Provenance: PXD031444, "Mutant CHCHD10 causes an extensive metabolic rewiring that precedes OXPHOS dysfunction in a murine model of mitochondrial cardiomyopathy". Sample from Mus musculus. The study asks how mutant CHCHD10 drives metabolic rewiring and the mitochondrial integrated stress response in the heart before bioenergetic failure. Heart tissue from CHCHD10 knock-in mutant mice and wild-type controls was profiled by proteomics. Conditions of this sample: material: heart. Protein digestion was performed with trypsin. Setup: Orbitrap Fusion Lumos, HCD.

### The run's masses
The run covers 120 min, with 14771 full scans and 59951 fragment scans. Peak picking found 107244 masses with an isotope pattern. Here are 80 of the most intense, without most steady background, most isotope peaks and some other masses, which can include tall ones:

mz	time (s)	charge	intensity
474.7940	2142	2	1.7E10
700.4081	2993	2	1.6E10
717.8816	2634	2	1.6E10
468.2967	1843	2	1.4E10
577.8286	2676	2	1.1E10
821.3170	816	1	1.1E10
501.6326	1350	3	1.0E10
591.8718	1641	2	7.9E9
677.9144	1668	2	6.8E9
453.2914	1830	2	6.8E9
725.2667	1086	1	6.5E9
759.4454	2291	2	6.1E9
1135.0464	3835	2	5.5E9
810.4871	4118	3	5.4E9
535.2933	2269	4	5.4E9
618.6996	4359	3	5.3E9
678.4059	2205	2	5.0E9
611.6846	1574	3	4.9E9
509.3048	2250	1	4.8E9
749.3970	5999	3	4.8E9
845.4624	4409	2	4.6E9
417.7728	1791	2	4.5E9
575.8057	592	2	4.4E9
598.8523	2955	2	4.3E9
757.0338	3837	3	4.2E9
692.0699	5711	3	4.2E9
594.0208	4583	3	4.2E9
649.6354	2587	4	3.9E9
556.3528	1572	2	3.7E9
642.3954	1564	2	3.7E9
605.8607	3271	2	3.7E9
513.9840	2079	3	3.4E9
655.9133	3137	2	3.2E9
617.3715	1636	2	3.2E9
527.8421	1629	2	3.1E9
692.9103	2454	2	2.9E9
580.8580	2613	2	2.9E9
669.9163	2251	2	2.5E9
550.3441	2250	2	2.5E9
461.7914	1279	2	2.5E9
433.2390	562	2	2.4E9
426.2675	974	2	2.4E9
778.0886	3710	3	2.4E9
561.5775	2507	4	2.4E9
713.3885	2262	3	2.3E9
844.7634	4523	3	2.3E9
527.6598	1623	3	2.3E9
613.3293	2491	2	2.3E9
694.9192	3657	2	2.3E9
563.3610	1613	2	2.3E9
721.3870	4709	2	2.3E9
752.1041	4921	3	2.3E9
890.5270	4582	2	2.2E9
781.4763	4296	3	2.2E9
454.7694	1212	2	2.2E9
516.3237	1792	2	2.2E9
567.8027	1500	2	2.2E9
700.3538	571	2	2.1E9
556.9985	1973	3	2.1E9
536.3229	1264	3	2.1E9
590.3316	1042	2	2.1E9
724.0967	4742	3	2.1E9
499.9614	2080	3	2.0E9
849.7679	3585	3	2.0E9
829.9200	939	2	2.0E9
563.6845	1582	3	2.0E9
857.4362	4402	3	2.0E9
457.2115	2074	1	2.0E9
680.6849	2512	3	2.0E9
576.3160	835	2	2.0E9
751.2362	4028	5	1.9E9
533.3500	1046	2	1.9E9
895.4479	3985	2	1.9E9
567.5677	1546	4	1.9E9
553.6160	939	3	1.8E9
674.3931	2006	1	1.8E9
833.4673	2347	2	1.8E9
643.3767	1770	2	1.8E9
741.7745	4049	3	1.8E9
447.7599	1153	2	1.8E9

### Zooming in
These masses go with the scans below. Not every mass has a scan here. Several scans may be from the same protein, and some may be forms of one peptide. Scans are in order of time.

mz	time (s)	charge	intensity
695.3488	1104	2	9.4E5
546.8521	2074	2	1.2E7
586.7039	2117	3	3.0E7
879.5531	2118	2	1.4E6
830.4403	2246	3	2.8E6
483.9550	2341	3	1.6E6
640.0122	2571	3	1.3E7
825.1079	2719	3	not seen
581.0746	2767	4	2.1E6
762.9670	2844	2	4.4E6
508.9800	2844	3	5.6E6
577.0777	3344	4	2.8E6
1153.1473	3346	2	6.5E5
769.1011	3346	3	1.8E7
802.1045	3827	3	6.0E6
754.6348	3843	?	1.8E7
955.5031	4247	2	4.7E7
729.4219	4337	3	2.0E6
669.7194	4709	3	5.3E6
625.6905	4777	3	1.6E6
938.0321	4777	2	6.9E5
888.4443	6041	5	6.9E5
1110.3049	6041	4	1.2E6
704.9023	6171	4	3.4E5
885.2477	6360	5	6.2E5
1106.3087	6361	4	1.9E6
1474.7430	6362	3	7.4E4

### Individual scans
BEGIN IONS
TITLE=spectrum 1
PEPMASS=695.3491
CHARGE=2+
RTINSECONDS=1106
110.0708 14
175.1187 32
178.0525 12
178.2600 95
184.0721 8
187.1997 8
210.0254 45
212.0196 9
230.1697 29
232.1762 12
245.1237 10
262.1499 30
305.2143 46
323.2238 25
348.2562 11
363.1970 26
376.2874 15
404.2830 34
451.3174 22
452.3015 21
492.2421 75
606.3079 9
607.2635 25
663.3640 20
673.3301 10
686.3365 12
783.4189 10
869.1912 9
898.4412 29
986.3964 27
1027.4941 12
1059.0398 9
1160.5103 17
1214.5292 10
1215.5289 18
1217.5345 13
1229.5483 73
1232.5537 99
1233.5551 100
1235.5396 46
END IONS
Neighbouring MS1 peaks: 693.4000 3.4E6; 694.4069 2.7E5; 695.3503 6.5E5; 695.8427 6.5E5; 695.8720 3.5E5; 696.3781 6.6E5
What each peak is: 175.1187 [y1 +R] | 262.1499 [y2 +S] | 363.1970 [y3 +T] | 492.2421 [y4 +E] | 607.2635 [y5 +D] | 986.3964 [y8 +YSE] | 404.2830 [b1 +(tmtpro)-V] | 783.4189 [b4 +YSE] | 898.4412 [b5 +D] | 1027.4941 [b6 +E] | 245.1237 [y2-NH3] | 376.2874 [a1] | 686.3365 [precursor-H2O²⁺] | 305.2143 [intact tag]
Ranked matches: {"(tmtpro)-VYSEDETSR": 0.99}
Protein: Growth factor receptor-bound protein 14 (Grb14, Q9JLM9)

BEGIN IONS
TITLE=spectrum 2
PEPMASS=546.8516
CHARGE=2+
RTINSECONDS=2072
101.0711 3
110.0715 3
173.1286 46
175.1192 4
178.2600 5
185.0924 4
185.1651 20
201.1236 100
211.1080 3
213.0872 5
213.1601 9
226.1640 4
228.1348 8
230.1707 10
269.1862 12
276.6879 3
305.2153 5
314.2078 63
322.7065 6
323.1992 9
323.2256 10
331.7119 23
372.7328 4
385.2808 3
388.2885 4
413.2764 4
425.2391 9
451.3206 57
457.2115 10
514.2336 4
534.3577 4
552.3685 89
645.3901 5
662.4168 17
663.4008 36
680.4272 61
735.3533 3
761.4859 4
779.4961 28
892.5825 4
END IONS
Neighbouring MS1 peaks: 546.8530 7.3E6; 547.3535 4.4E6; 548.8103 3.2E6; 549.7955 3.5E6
What each peak is: 451.3206 [y1 +K(tmtpro)] | 552.3685 [y2 +T] | 680.4272 [y3 +Q] | 779.4961 [y4 +V] | 892.5825 [y5 +L] | 201.1236 [b2 +SL] | 314.2078 [b3 +L] | 413.2764 [b4 +V] | 534.3577 [y2-H2O] | 662.4168 [y3-H2O] | 663.4008 [y3-NH3] | 761.4859 [y4-H2O] | 173.1286 [a2] | 385.2808 [a4] | 185.1651 [internal LV-CO] | 213.1601 [internal LV] | 228.1348 [internal VQ] | 101.0711 [Imm-Q] | 305.2153 [intact tag]
Ranked matches: {"SLLVQTK(tmtpro)": 0.99}
Protein: Large ribosomal subunit protein uL3 (Rpl3, P27659)

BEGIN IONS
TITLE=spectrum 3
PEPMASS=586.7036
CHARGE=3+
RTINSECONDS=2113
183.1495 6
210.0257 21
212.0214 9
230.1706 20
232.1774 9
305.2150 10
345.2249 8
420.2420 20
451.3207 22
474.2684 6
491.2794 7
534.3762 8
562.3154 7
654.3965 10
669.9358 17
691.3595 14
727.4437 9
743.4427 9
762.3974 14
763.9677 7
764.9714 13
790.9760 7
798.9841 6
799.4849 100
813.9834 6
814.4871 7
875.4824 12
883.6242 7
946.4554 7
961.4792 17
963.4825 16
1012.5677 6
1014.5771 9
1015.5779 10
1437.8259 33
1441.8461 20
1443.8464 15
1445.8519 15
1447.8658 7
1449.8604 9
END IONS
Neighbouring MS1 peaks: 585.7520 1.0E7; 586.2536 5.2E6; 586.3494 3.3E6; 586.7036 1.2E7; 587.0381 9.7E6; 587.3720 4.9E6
What each peak is: 451.3207 [y1 +K(tmtpro)] | 883.6242 [y2 +K(tmtpro)] | 534.3762 [y4²⁺ +AI] | 669.9358 [y7²⁺ +AAE] | 420.2420 [b1 +(tmtpro)-D] | 491.2794 [b2 +A] | 562.3154 [b3 +A] | 691.3595 [b4 +E] | 762.3974 [b5 +A] | 875.4824 [b6 +I] | 654.3965 [b7²⁺ +K(tmtpro)] | 305.2150 [intact tag]
Ranked matches: {"(tmtpro)-DAAEAIK(tmtpro)K(tmtpro)": 0.99}
Protein: Isocitrate dehydrogenase [NADP] cytoplasmic (Idh1, O88844)

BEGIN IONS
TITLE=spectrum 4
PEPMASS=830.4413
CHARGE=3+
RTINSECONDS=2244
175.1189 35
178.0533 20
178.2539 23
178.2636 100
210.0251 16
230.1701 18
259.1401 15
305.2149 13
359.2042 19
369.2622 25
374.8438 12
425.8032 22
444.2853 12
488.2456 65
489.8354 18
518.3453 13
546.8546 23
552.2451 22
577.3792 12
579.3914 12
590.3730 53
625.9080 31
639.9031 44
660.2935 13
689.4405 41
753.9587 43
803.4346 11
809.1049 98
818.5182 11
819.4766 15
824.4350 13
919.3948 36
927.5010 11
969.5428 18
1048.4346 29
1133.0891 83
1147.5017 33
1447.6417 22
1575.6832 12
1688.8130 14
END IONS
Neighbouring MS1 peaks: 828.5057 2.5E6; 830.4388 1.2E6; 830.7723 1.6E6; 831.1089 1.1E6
What each peak is: 175.1189 [y1 +R] | 552.2451 [y4 +EM(ox)T] | 369.2622 [b1²⁺ +(tmtpro)-K(tmtpro)] | 425.8032 [b2²⁺ +I] | 489.8354 [b3²⁺ +Q] | 518.3453 [b4²⁺ +G] | 546.8546 [b5²⁺ +G] | 590.3730 [b6²⁺ +S] | 639.9031 [b7²⁺ +V] | 689.4405 [b8²⁺ +V] | 753.9587 [b9²⁺ +E] | 819.4766 [b10²⁺ +M] | 969.5428 [b13²⁺ +QGD] | 259.1401 [y2-NH3] | 359.2042 [y3-CH4SO] | 488.2456 [y4-CH4SO] | 660.2935 [y6-CH4SO] | 919.3948 [y8-CH4SO] | 1048.4346 [y9-CH4SO] | 1147.5017 [y10-CH4SO] | 1447.6417 [y14-CH4SO] | 809.1049 [precursor-CH4SO³⁺] | 824.4350 [precursor-H2O³⁺] | 305.2149 [intact tag]
Ranked matches: {"(tmtpro)-K(tmtpro)IQGGSVVEMQGDEM(ox)TR": 0.98}
Protein: Isocitrate dehydrogenase [NADP] cytoplasmic (Idh1, O88844)

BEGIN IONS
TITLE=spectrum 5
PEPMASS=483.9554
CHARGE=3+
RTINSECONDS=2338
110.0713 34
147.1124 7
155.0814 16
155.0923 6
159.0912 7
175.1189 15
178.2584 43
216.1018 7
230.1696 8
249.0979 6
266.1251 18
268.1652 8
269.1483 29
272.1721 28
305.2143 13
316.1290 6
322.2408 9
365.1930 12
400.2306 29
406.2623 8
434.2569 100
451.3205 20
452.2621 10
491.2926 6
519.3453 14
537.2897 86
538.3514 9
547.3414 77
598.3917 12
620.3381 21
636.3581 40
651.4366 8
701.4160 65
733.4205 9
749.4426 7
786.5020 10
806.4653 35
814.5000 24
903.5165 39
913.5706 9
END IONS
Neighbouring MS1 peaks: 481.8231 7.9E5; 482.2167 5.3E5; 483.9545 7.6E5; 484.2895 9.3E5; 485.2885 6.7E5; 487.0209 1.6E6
What each peak is: 175.1189 [y1 +R] | 272.1721 [y2 +P] | 400.2306 [y3 +Q] | 537.2897 [y4 +H] | 269.1483 [y4²⁺] | 636.3581 [y5 +V] | 749.4426 [y6 +L] | 806.4653 [y7 +G] | 903.5165 [y8 +P] | 452.2621 [y8²⁺] | 434.2569 [b1 +(tmtpro)-E] | 547.3414 [b2 +I] | 701.4160 [b4 +PG] | 814.5000 [b5 +L] | 913.5706 [b6 +V] | 406.2623 [a1] | 519.3453 [a2] | 786.5020 [a5] | 155.0814 [internal PG] | 266.1251 [internal HQ] | 268.1652 [internal IPG] | 365.1930 [internal VHQ] | 110.0713 [Imm-H] | 305.2143 [intact tag]
Ranked matches: {"(tmtpro)-EIPGLVHQPR": 0.99}
Protein: Uncharacterized protein C1orf21 homolog (Q8K207)

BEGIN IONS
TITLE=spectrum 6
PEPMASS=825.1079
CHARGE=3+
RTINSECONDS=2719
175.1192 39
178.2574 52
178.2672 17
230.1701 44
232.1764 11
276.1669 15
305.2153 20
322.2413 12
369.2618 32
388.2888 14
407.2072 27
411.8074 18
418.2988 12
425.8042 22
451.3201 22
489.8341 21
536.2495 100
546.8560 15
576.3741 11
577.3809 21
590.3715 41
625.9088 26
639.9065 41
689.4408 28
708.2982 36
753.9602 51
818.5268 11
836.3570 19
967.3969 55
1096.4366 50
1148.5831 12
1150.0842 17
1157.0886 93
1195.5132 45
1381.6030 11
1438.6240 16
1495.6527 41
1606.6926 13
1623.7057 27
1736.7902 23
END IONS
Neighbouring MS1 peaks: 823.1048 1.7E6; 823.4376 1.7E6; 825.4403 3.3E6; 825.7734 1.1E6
Against scan 4, the neutral mass is about 16.00 Da lighter. Recurring here: scan 4's b2²⁺, b3²⁺, b5²⁺, b6²⁺, b7²⁺, b8²⁺, b9²⁺ and y1. Shifted by that mass: scan 4's y4 to 536.2495.
What each peak is: 175.1192 [y1 +R] | 276.1669 [y2 +T] | 407.2072 [y3 +M] | 536.2495 [y4 +E] | 708.2982 [y6 +GD] | 836.3570 [y7 +Q] | 967.3969 [y8 +M] | 1096.4366 [y9 +E] | 1195.5132 [y10 +V] | 1381.6030 [y12 +SV] | 1438.6240 [y13 +G] | 1495.6527 [y14 +G] | 1623.7057 [y15 +Q] | 1736.7902 [y16 +I] | 369.2618 [b1²⁺ +(tmtpro)-K(tmtpro)] | 425.8042 [b2²⁺ +I] | 489.8341 [b3²⁺ +Q] | 546.8560 [b5²⁺ +GG] | 590.3715 [b6²⁺ +S] | 639.9065 [b7²⁺ +V] | 689.4408 [b8²⁺ +V] | 753.9602 [b9²⁺ +E] | 1606.6926 [y15-NH3] | 305.2153 [intact tag]
Ranked matches: {"(tmtpro)-K(tmtpro)IQGGSVVEMQGDEMTR": 0.99}
Protein: Isocitrate dehydrogenase [NADP] cytoplasmic (Idh1, O88844)

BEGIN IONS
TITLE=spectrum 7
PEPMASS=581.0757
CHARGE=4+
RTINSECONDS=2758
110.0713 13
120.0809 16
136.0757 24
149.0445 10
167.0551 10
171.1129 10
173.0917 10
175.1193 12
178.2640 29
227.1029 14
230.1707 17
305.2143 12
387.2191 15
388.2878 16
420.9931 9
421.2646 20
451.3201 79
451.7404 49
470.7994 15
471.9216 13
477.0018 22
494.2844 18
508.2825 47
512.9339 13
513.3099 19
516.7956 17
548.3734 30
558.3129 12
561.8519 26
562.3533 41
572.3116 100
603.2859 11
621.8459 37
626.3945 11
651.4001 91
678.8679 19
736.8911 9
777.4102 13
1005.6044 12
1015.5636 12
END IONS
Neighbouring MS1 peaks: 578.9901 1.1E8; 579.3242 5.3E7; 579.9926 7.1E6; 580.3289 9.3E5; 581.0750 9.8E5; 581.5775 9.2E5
What each peak is: 451.3201 [y1 +K(tmtpro)] | 651.4001 [y3 +AE] | 513.3099 [b2 +(tmtpro)-AH] | 626.3945 [b3 +L] | 387.2191 [b4²⁺ +M(ox)] | 451.7404 [b5²⁺ +E] | 1015.5636 [b6 +I] | 508.2825 [b6²⁺] | 572.3116 [b7²⁺ +Q] | 621.8459 [b8²⁺ +V] | 678.8679 [b9²⁺ +N] | 562.3533 [y2-H2O] | 777.4102 [b12-H2O²⁺] | 171.1129 [internal VA] | 110.0713 [Imm-H] | 305.2143 [intact tag]
Ranked matches: {"(tmtpro)-AHLM(ox)EIQVNGGTVAEK(tmtpro)": 0.99}
Protein: Large ribosomal subunit protein uL3 (Rpl3, P27659)

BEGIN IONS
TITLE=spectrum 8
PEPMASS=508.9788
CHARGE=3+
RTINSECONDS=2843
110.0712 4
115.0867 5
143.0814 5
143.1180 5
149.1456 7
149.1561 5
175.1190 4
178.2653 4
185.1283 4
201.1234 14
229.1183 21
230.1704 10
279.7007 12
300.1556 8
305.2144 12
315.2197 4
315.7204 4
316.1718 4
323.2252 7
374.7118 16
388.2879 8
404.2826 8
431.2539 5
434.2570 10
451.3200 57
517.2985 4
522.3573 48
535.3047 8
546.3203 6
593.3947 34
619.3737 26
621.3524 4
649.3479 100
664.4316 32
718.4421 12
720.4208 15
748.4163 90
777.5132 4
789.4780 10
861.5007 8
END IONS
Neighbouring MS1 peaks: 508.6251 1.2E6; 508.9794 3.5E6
What each peak is: 451.3200 [y1 +K(tmtpro)] | 522.3573 [y2 +A] | 593.3947 [y3 +A] | 664.4316 [y4 +A] | 777.5132 [y5 +L] | 434.2570 [b1 +(tmtpro)-E] | 535.3047 [b2 +T] | 649.3479 [b3 +N] | 748.4163 [b4 +V] | 861.5007 [b5 +L] | 517.2985 [b2-H2O] | 621.3524 [a3] | 720.4208 [a4] | 115.0867 [internal AA-CO] | 143.0814 [internal AA] | 185.1283 [internal LA] | 305.2144 [intact tag]
Ranked matches: {"(tmtpro)-ETNVLAAAK(tmtpro)": 0.99}
Protein: STE20-like serine/threonine-protein kinase (Slk, O54988)

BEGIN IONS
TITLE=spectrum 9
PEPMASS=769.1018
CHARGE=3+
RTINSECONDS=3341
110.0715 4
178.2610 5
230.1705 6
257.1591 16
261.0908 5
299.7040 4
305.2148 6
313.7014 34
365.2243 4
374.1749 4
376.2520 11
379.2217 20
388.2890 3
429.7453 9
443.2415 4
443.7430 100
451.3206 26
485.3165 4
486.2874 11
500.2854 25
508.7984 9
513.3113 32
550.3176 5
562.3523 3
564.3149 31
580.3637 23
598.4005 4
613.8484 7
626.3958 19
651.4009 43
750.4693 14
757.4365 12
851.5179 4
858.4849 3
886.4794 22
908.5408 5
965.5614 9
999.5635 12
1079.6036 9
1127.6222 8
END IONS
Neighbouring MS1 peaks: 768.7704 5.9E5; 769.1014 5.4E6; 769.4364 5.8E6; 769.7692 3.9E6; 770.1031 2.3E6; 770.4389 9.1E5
Relative to scan 7, the neutral mass is about 15.99 Da lighter. Shared peaks include scan 7's b2, b3, y1 and y3. Moved by the same mass, divided by the ion's charge: that scan's b4²⁺ to 379.2217, b5²⁺ to 443.7430, b6 to 999.5635, b6²⁺ to 500.2854, b7²⁺ to 564.3149.
What each peak is: 451.3206 [y1 +K(tmtpro)] | 580.3637 [y2 +E] | 651.4009 [y3 +A] | 750.4693 [y4 +V] | 851.5179 [y5 +T] | 908.5408 [y6 +G] | 965.5614 [y7 +G] | 1079.6036 [y8 +N] | 376.2520 [b1 +(tmtpro)-A] | 513.3113 [b2 +H] | 257.1591 [b2²⁺] | 626.3958 [b3 +L] | 313.7014 [b3²⁺] | 757.4365 [b4 +M] | 379.2217 [b4²⁺] | 886.4794 [b5 +E] | 443.7430 [b5²⁺] | 999.5635 [b6 +I] | 500.2854 [b6²⁺] | 1127.6222 [b7 +Q] | 564.3149 [b7²⁺] | 613.8484 [b8²⁺ +V] | 562.3523 [y2-H2O] | 485.3165 [a2] | 598.4005 [a3] | 858.4849 [a5] | 261.0908 [internal ME] | 374.1749 [internal LME] | 110.0715 [Imm-H] | 305.2148 [intact tag]
Ranked matches: {"(tmtpro)-AHLMEIQVNGGTVAEK(tmtpro)": 0.99}
Protein: Large ribosomal subunit protein uL3 (Rpl3, P27659)

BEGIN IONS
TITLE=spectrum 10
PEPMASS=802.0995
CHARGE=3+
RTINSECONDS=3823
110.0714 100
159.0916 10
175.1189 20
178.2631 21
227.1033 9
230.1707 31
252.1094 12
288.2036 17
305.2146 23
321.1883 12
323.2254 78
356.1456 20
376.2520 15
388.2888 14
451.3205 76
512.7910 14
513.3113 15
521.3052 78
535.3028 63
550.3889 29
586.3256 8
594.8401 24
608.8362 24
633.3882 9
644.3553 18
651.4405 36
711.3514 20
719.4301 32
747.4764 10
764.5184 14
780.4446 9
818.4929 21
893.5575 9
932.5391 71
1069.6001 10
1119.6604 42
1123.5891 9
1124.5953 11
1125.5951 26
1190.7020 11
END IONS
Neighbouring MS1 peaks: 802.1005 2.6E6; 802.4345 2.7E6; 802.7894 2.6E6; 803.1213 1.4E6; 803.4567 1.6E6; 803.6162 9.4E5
What each peak is: 175.1189 [y1 +R] | 376.2520 [b1 +(tmtpro)-A] | 513.3113 [b2 +H] | 321.1883 [b3²⁺ +Q] | 1123.5891 [b8-NH3] | 110.0714 [Imm-H] | 305.2146 [intact tag] | 1124.5953 [b8-NH3+i]
Ranked matches: {"(tmtpro)-AHQVVEDGYEFFAK(tmtpro)R": 0.90}
Protein: Serine/threonine-protein phosphatase PP1-beta catalytic subunit (Ppp1cb, P62141) (or a close relative)
Apparently also in the isolation window: (tmtpro)-VSLDVNHFAPEELTVK(tmtpro) (3+, m/z 802.79): 451.3205 [y1] | 550.3889 [y2] | 651.4405 [y3] | 719.4301 [b4] | 764.5184 [y4] | 818.4929 [b5] | 893.5575 [y5] | 932.5391 [b6] | 1069.6001 [b7] | 1119.6604 [y7] | 1190.7020 [y8]

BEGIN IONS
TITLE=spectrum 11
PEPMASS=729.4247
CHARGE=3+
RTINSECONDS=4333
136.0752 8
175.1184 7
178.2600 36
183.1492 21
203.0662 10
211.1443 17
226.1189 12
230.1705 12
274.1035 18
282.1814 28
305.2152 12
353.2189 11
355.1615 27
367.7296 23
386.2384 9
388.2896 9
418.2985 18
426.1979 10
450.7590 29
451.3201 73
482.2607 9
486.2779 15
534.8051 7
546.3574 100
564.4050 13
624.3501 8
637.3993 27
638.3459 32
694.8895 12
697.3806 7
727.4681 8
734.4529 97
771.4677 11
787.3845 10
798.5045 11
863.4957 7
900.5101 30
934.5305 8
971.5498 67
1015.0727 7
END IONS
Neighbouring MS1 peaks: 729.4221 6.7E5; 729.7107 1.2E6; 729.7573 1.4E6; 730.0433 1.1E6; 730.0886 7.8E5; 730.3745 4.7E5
What each peak is: 451.3201 [y1 +K(tmtpro)] | 637.3993 [y2 +W] | 734.4529 [y3 +P] | 367.7296 [y3²⁺] | 863.4957 [y4 +E] | 934.5305 [y5 +A] | 418.2985 [b1 +(tmtpro)-L] | 546.3574 [b2 +Q] | 771.4677 [b4 +PQ] | 900.5101 [b5 +E] | 971.5498 [b6 +A] | 183.1492 [internal PL-CO] | 211.1443 [internal PL] | 226.1189 [internal QP] | 282.1814 [internal APL] | 353.2189 [internal APLA] | 355.1615 [internal PQE] | 426.1979 [internal PQEA] | 482.2607 [internal PLAAE] | 305.2152 [intact tag]
Ranked matches: {"(tmtpro)-LQPQEAPLAAEPWK(tmtpro)": 0.99}
Protein: NF-kappa-B inhibitor alpha (Nfkbia, Q9Z1E3)

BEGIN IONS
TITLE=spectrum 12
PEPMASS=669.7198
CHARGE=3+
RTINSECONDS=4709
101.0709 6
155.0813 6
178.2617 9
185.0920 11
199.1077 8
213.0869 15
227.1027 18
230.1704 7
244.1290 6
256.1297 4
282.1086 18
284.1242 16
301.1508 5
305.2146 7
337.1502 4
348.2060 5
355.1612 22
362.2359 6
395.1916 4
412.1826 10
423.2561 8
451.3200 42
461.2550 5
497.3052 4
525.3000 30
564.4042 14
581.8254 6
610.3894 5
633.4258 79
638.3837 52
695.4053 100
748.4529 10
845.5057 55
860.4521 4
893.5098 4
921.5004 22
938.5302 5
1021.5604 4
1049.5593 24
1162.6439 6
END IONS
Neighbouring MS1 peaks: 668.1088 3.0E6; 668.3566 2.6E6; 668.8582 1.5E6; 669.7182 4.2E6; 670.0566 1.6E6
What each peak is: 451.3200 [y1 +K(tmtpro)] | 1049.5593 [y6] | 1162.6439 [y7 +L] | 581.8254 [y7²⁺] | 845.5057 [b5] | 101.0709 [Imm-Q] | 305.2146 [intact tag]
Ranked matches: {"(tmtpro)-TTQPLLYYQGSK(tmtpro)": 0.35, "something unlisted": 0.65}
Protein: Predicted gene, 57885 (Gm57885, A0A9L6KDR4), if the peptide is right

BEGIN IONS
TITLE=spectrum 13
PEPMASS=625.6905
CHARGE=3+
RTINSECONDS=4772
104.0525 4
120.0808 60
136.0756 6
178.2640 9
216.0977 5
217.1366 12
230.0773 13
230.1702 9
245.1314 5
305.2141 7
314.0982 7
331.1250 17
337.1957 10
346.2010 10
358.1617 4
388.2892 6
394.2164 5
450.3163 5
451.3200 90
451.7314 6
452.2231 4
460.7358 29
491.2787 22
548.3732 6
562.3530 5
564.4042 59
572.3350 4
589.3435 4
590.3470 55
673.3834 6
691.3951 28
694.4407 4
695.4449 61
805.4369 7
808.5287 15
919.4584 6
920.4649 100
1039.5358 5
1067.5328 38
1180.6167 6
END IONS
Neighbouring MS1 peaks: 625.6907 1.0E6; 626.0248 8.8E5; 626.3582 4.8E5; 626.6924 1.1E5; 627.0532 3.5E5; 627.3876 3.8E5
What each peak is: 451.3200 [y1 +K(tmtpro)] | 564.4042 [y2 +L] | 695.4449 [y3 +M] | 808.5287 [y4 +I] | 491.2787 [b2 +(tmtpro)-GE] | 590.3470 [b3 +V] | 691.3951 [b4 +T] | 805.4369 [b5 +N] | 920.4649 [b6 +D] | 1067.5328 [b7 +F] | 1180.6167 [b8 +I] | 572.3350 [b3-H2O] | 673.3834 [b4-H2O] | 562.3530 [a3] | 1039.5358 [a7] | 216.0977 [internal TN] | 217.1366 [internal IM-CO] | 230.0773 [internal ND] | 245.1314 [internal IM] | 331.1250 [internal TND] | 104.0525 [Imm-M] | 120.0808 [Imm-F] | 305.2141 [intact tag]
Ranked matches: {"(tmtpro)-GEVTNDFIMLK(tmtpro)": 0.99}
Protein: Large ribosomal subunit protein uL3 (Rpl3, P27659)

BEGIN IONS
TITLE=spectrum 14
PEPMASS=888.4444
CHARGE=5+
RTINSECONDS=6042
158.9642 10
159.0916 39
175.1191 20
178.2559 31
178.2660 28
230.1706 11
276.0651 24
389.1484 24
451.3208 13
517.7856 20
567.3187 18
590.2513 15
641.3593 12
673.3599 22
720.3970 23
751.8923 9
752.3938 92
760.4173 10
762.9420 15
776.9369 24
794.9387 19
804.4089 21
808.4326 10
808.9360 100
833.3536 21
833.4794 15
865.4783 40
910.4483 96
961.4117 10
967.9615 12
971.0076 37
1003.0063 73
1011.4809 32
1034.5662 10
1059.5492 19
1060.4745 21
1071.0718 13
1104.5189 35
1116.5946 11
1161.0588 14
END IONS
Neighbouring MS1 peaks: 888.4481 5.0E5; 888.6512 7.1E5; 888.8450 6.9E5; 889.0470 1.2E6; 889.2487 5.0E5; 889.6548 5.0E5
What each peak is: 175.1191 [y1 +R] | 590.2513 [y5] | 833.3536 [y7 +GW] | 961.4117 [y8 +Q] | 1060.4745 [y9 +V] | 804.4089 [y11²⁺ +K(tmtpro)D] | 910.4483 [y13²⁺ +PD] | 967.9615 [y14²⁺ +D] | 1011.4809 [y15²⁺ +S] | 1104.5189 [y16²⁺ +W] | 1161.0588 [y17²⁺ +L] | 1034.5662 [b6] | 517.7856 [b6²⁺] | 567.3187 [b7²⁺ +V] | 673.3599 [b9²⁺ +PD] | 752.3938 [b11²⁺ +TG] | 808.9360 [b12²⁺ +L] | 865.4783 [b13²⁺ +L] | 1003.0063 [b15²⁺ +C(cam)D] | 1059.5492 [b16²⁺ +L] | 1116.5946 [b7-NH3] | 276.0651 [internal C(cam)D] | 389.1484 [internal LC(cam)D] | 760.4173 [internal DPDK(tmtpro)] | 159.0916 [Imm-W]
Ranked matches: {"(tmtpro)-IM(ox)RPTDVPDTGLLC(cam)DLLWSDPDK(tmtpro)DVQGWGENDR": 0.99}
Protein: Serine/threonine-protein phosphatase PP1-beta catalytic subunit (Ppp1cb, P62141)

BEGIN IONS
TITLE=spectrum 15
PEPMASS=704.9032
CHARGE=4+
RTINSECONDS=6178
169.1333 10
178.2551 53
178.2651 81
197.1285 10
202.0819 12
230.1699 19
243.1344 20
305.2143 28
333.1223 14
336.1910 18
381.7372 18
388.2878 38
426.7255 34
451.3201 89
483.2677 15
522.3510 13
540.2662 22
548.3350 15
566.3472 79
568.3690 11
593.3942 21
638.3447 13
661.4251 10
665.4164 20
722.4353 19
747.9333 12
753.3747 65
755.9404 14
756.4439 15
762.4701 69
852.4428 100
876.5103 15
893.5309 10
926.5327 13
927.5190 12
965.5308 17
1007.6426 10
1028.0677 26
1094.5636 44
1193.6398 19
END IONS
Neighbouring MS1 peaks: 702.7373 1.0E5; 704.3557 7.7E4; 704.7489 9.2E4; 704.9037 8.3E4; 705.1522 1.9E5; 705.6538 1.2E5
What each peak is: 451.3201 [y1 +K(tmtpro)] | 566.3472 [y2 +D] | 665.4164 [y3 +V] | 762.4701 [y4 +P] | 381.7372 [y4²⁺] | 876.5103 [y5 +N] | 755.9404 [y8²⁺ +K(tmtpro)DS] | 926.5327 [y11²⁺ +EVI] | 638.3447 [b3 +(tmtpro)-FGE] | 753.3747 [b4 +D] | 852.4428 [b5 +V] | 965.5308 [b6 +L] | 1094.5636 [b7 +E] | 1193.6398 [b8 +V] | 1028.0677 [b13²⁺] | 548.3350 [y2-H2O] | 169.1333 [internal PV-CO] | 197.1285 [internal PV] | 202.0819 [internal SN] | 243.1344 [internal LE] | 661.4251 [internal IK(tmtpro)D] | 305.2143 [intact tag] | 756.4439 [y8²⁺+i]
Ranked matches: {"(tmtpro)-FGEDVLEVIK(tmtpro)DSNPVDK(tmtpro)": 0.99}
Protein: Dedicator of cytokinesis protein 7 (Dock7, Q8R1A4)

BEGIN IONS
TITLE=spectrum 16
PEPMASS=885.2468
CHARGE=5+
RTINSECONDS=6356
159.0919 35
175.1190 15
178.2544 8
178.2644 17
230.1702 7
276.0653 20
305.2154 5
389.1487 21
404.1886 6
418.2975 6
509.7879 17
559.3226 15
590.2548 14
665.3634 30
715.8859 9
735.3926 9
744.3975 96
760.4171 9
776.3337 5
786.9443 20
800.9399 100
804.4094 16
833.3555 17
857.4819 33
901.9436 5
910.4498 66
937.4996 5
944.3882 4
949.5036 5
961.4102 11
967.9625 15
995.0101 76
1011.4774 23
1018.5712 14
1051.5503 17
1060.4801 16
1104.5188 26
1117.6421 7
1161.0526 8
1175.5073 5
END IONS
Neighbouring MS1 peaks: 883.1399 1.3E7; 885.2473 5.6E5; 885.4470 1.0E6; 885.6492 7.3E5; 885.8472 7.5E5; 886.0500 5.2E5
Relative to scan 14, the neutral mass is about 15.99 Da lighter. The peaks in common include that scan's y8, y9, y11²⁺, y13²⁺, y14²⁺, y15²⁺, y16²⁺ and y17²⁺. Moved by the same mass, divided by the ion's charge: scan 14's b6 to 1018.5712, b6²⁺ to 509.7879, b7²⁺ to 559.3226, b9²⁺ to 665.3634, b11²⁺ to 744.3975.
What each peak is: 175.1190 [y1 +R] | 404.1886 [y3 +ND] | 590.2548 [y5 +GE] | 776.3337 [y6 +W] | 833.3555 [y7 +G] | 961.4102 [y8 +Q] | 1060.4801 [y9 +V] | 1175.5073 [y10 +D] | 804.4094 [y11²⁺ +K(tmtpro)] | 910.4498 [y13²⁺ +PD] | 967.9625 [y14²⁺ +D] | 1011.4774 [y15²⁺ +S] | 1104.5188 [y16²⁺ +W] | 1161.0526 [y17²⁺ +L] | 418.2975 [b1 +(tmtpro)-I] | 1018.5712 [b6] | 509.7879 [b6²⁺] | 1117.6421 [b7 +V] | 559.3226 [b7²⁺] | 665.3634 [b9²⁺ +PD] | 715.8859 [b10²⁺ +T] | 744.3975 [b11²⁺ +G] | 800.9399 [b12²⁺ +L] | 857.4819 [b13²⁺ +L] | 937.4996 [b14²⁺ +C(cam)] | 995.0101 [b15²⁺ +D] | 1051.5503 [b16²⁺ +L] | 944.3882 [y8-NH3] | 901.9436 [y13-NH3²⁺] | 735.3926 [b11-H2O²⁺] | 276.0653 [internal C(cam)D] | 389.1487 [internal LC(cam)D] | 760.4171 [internal DPDK(tmtpro)] | 159.0919 [Imm-W] | 305.2154 [intact tag]
Ranked matches: {"(tmtpro)-IMRPTDVPDTGLLC(cam)DLLWSDPDK(tmtpro)DVQGWGENDR": 0.99}
Protein: Serine/threonine-protein phosphatase PP1-beta catalytic subunit (Ppp1cb, P62141)

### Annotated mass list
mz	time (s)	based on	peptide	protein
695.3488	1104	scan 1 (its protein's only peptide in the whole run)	(tmtpro)-VYSEDETSR	Grb14 (rests on one peptide)
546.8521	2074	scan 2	SLLVQTK(tmtpro)	Rpl3
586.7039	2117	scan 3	(tmtpro)-DAAEAIK(tmtpro)K(tmtpro)	Idh1
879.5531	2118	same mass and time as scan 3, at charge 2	(tmtpro)-DAAEAIK(tmtpro)K(tmtpro)	Idh1
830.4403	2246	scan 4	(tmtpro)-K(tmtpro)IQGGSVVEMQGDEM(ox)TR	Idh1
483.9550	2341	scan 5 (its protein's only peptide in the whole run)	(tmtpro)-EIPGLVHQPR	Uncharacterized protein C1orf21 homolog (Q8K207) (rests on one peptide)
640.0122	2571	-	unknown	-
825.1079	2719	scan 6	(tmtpro)-K(tmtpro)IQGGSVVEMQGDEMTR	Idh1
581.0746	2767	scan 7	(tmtpro)-AHLM(ox)EIQVNGGTVAEK(tmtpro)	Rpl3
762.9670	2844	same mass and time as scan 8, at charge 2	(tmtpro)-ETNVLAAAK(tmtpro)	Slk
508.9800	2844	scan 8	(tmtpro)-ETNVLAAAK(tmtpro)	Slk
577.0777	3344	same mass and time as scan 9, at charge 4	(tmtpro)-AHLMEIQVNGGTVAEK(tmtpro)	Rpl3
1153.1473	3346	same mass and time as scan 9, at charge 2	(tmtpro)-AHLMEIQVNGGTVAEK(tmtpro)	Rpl3
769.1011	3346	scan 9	(tmtpro)-AHLMEIQVNGGTVAEK(tmtpro)	Rpl3
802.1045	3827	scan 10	(tmtpro)-AHQVVEDGYEFFAK(tmtpro)R	Ppp1cb (or a close relative)
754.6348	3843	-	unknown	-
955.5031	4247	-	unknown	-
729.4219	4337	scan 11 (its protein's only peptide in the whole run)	(tmtpro)-LQPQEAPLAAEPWK(tmtpro)	Nfkbia (rests on one peptide)
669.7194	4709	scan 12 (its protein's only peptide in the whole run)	(tmtpro)-TTQPLLYYQGSK(tmtpro) (only a guess)	Predicted gene, 57885 (A0A9L6KDR4), if the peptide is right (rests on one peptide)
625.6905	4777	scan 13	(tmtpro)-GEVTNDFIMLK(tmtpro)	Rpl3
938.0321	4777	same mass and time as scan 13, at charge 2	(tmtpro)-GEVTNDFIMLK(tmtpro)	Rpl3
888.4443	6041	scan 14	(tmtpro)-IM(ox)RPTDVPDTGLLC(cam)DLLWSDPDK(tmtpro)DVQGWGENDR	Ppp1cb
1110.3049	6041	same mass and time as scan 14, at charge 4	(tmtpro)-IM(ox)RPTDVPDTGLLC(cam)DLLWSDPDK(tmtpro)DVQGWGENDR	Ppp1cb
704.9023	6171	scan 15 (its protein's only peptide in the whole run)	(tmtpro)-FGEDVLEVIK(tmtpro)DSNPVDK(tmtpro)	Dock7 (rests on one peptide)
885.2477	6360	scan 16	(tmtpro)-IMRPTDVPDTGLLC(cam)DLLWSDPDK(tmtpro)DVQGWGENDR	Ppp1cb
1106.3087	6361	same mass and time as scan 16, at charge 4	(tmtpro)-IMRPTDVPDTGLLC(cam)DLLWSDPDK(tmtpro)DVQGWGENDR	Ppp1cb
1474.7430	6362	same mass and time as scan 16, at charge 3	(tmtpro)-IMRPTDVPDTGLLC(cam)DLLWSDPDK(tmtpro)DVQGWGENDR	Ppp1cb

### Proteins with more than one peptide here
- Scans 2, 7, 9 and 13: 3 peptides of Large ribosomal subunit protein uL3 (Rpl3, P27659). These scans cover residues 178-193, 324-334 and 350-356 of its 403 residues.
- Scans 3, 4 and 6: 2 peptides of Isocitrate dehydrogenase [NADP] cytoplasmic (Idh1, O88844). These scans cover residues 4-20 and 59-66 of its 414 residues.
- Scans 10, 14 and 16: 2 peptides of Serine/threonine-protein phosphatase PP1-beta catalytic subunit (Ppp1cb, P62141). These scans cover residues 188-220 and 246-260 of its 327 residues. 1 of the peptides could also come from a close relative.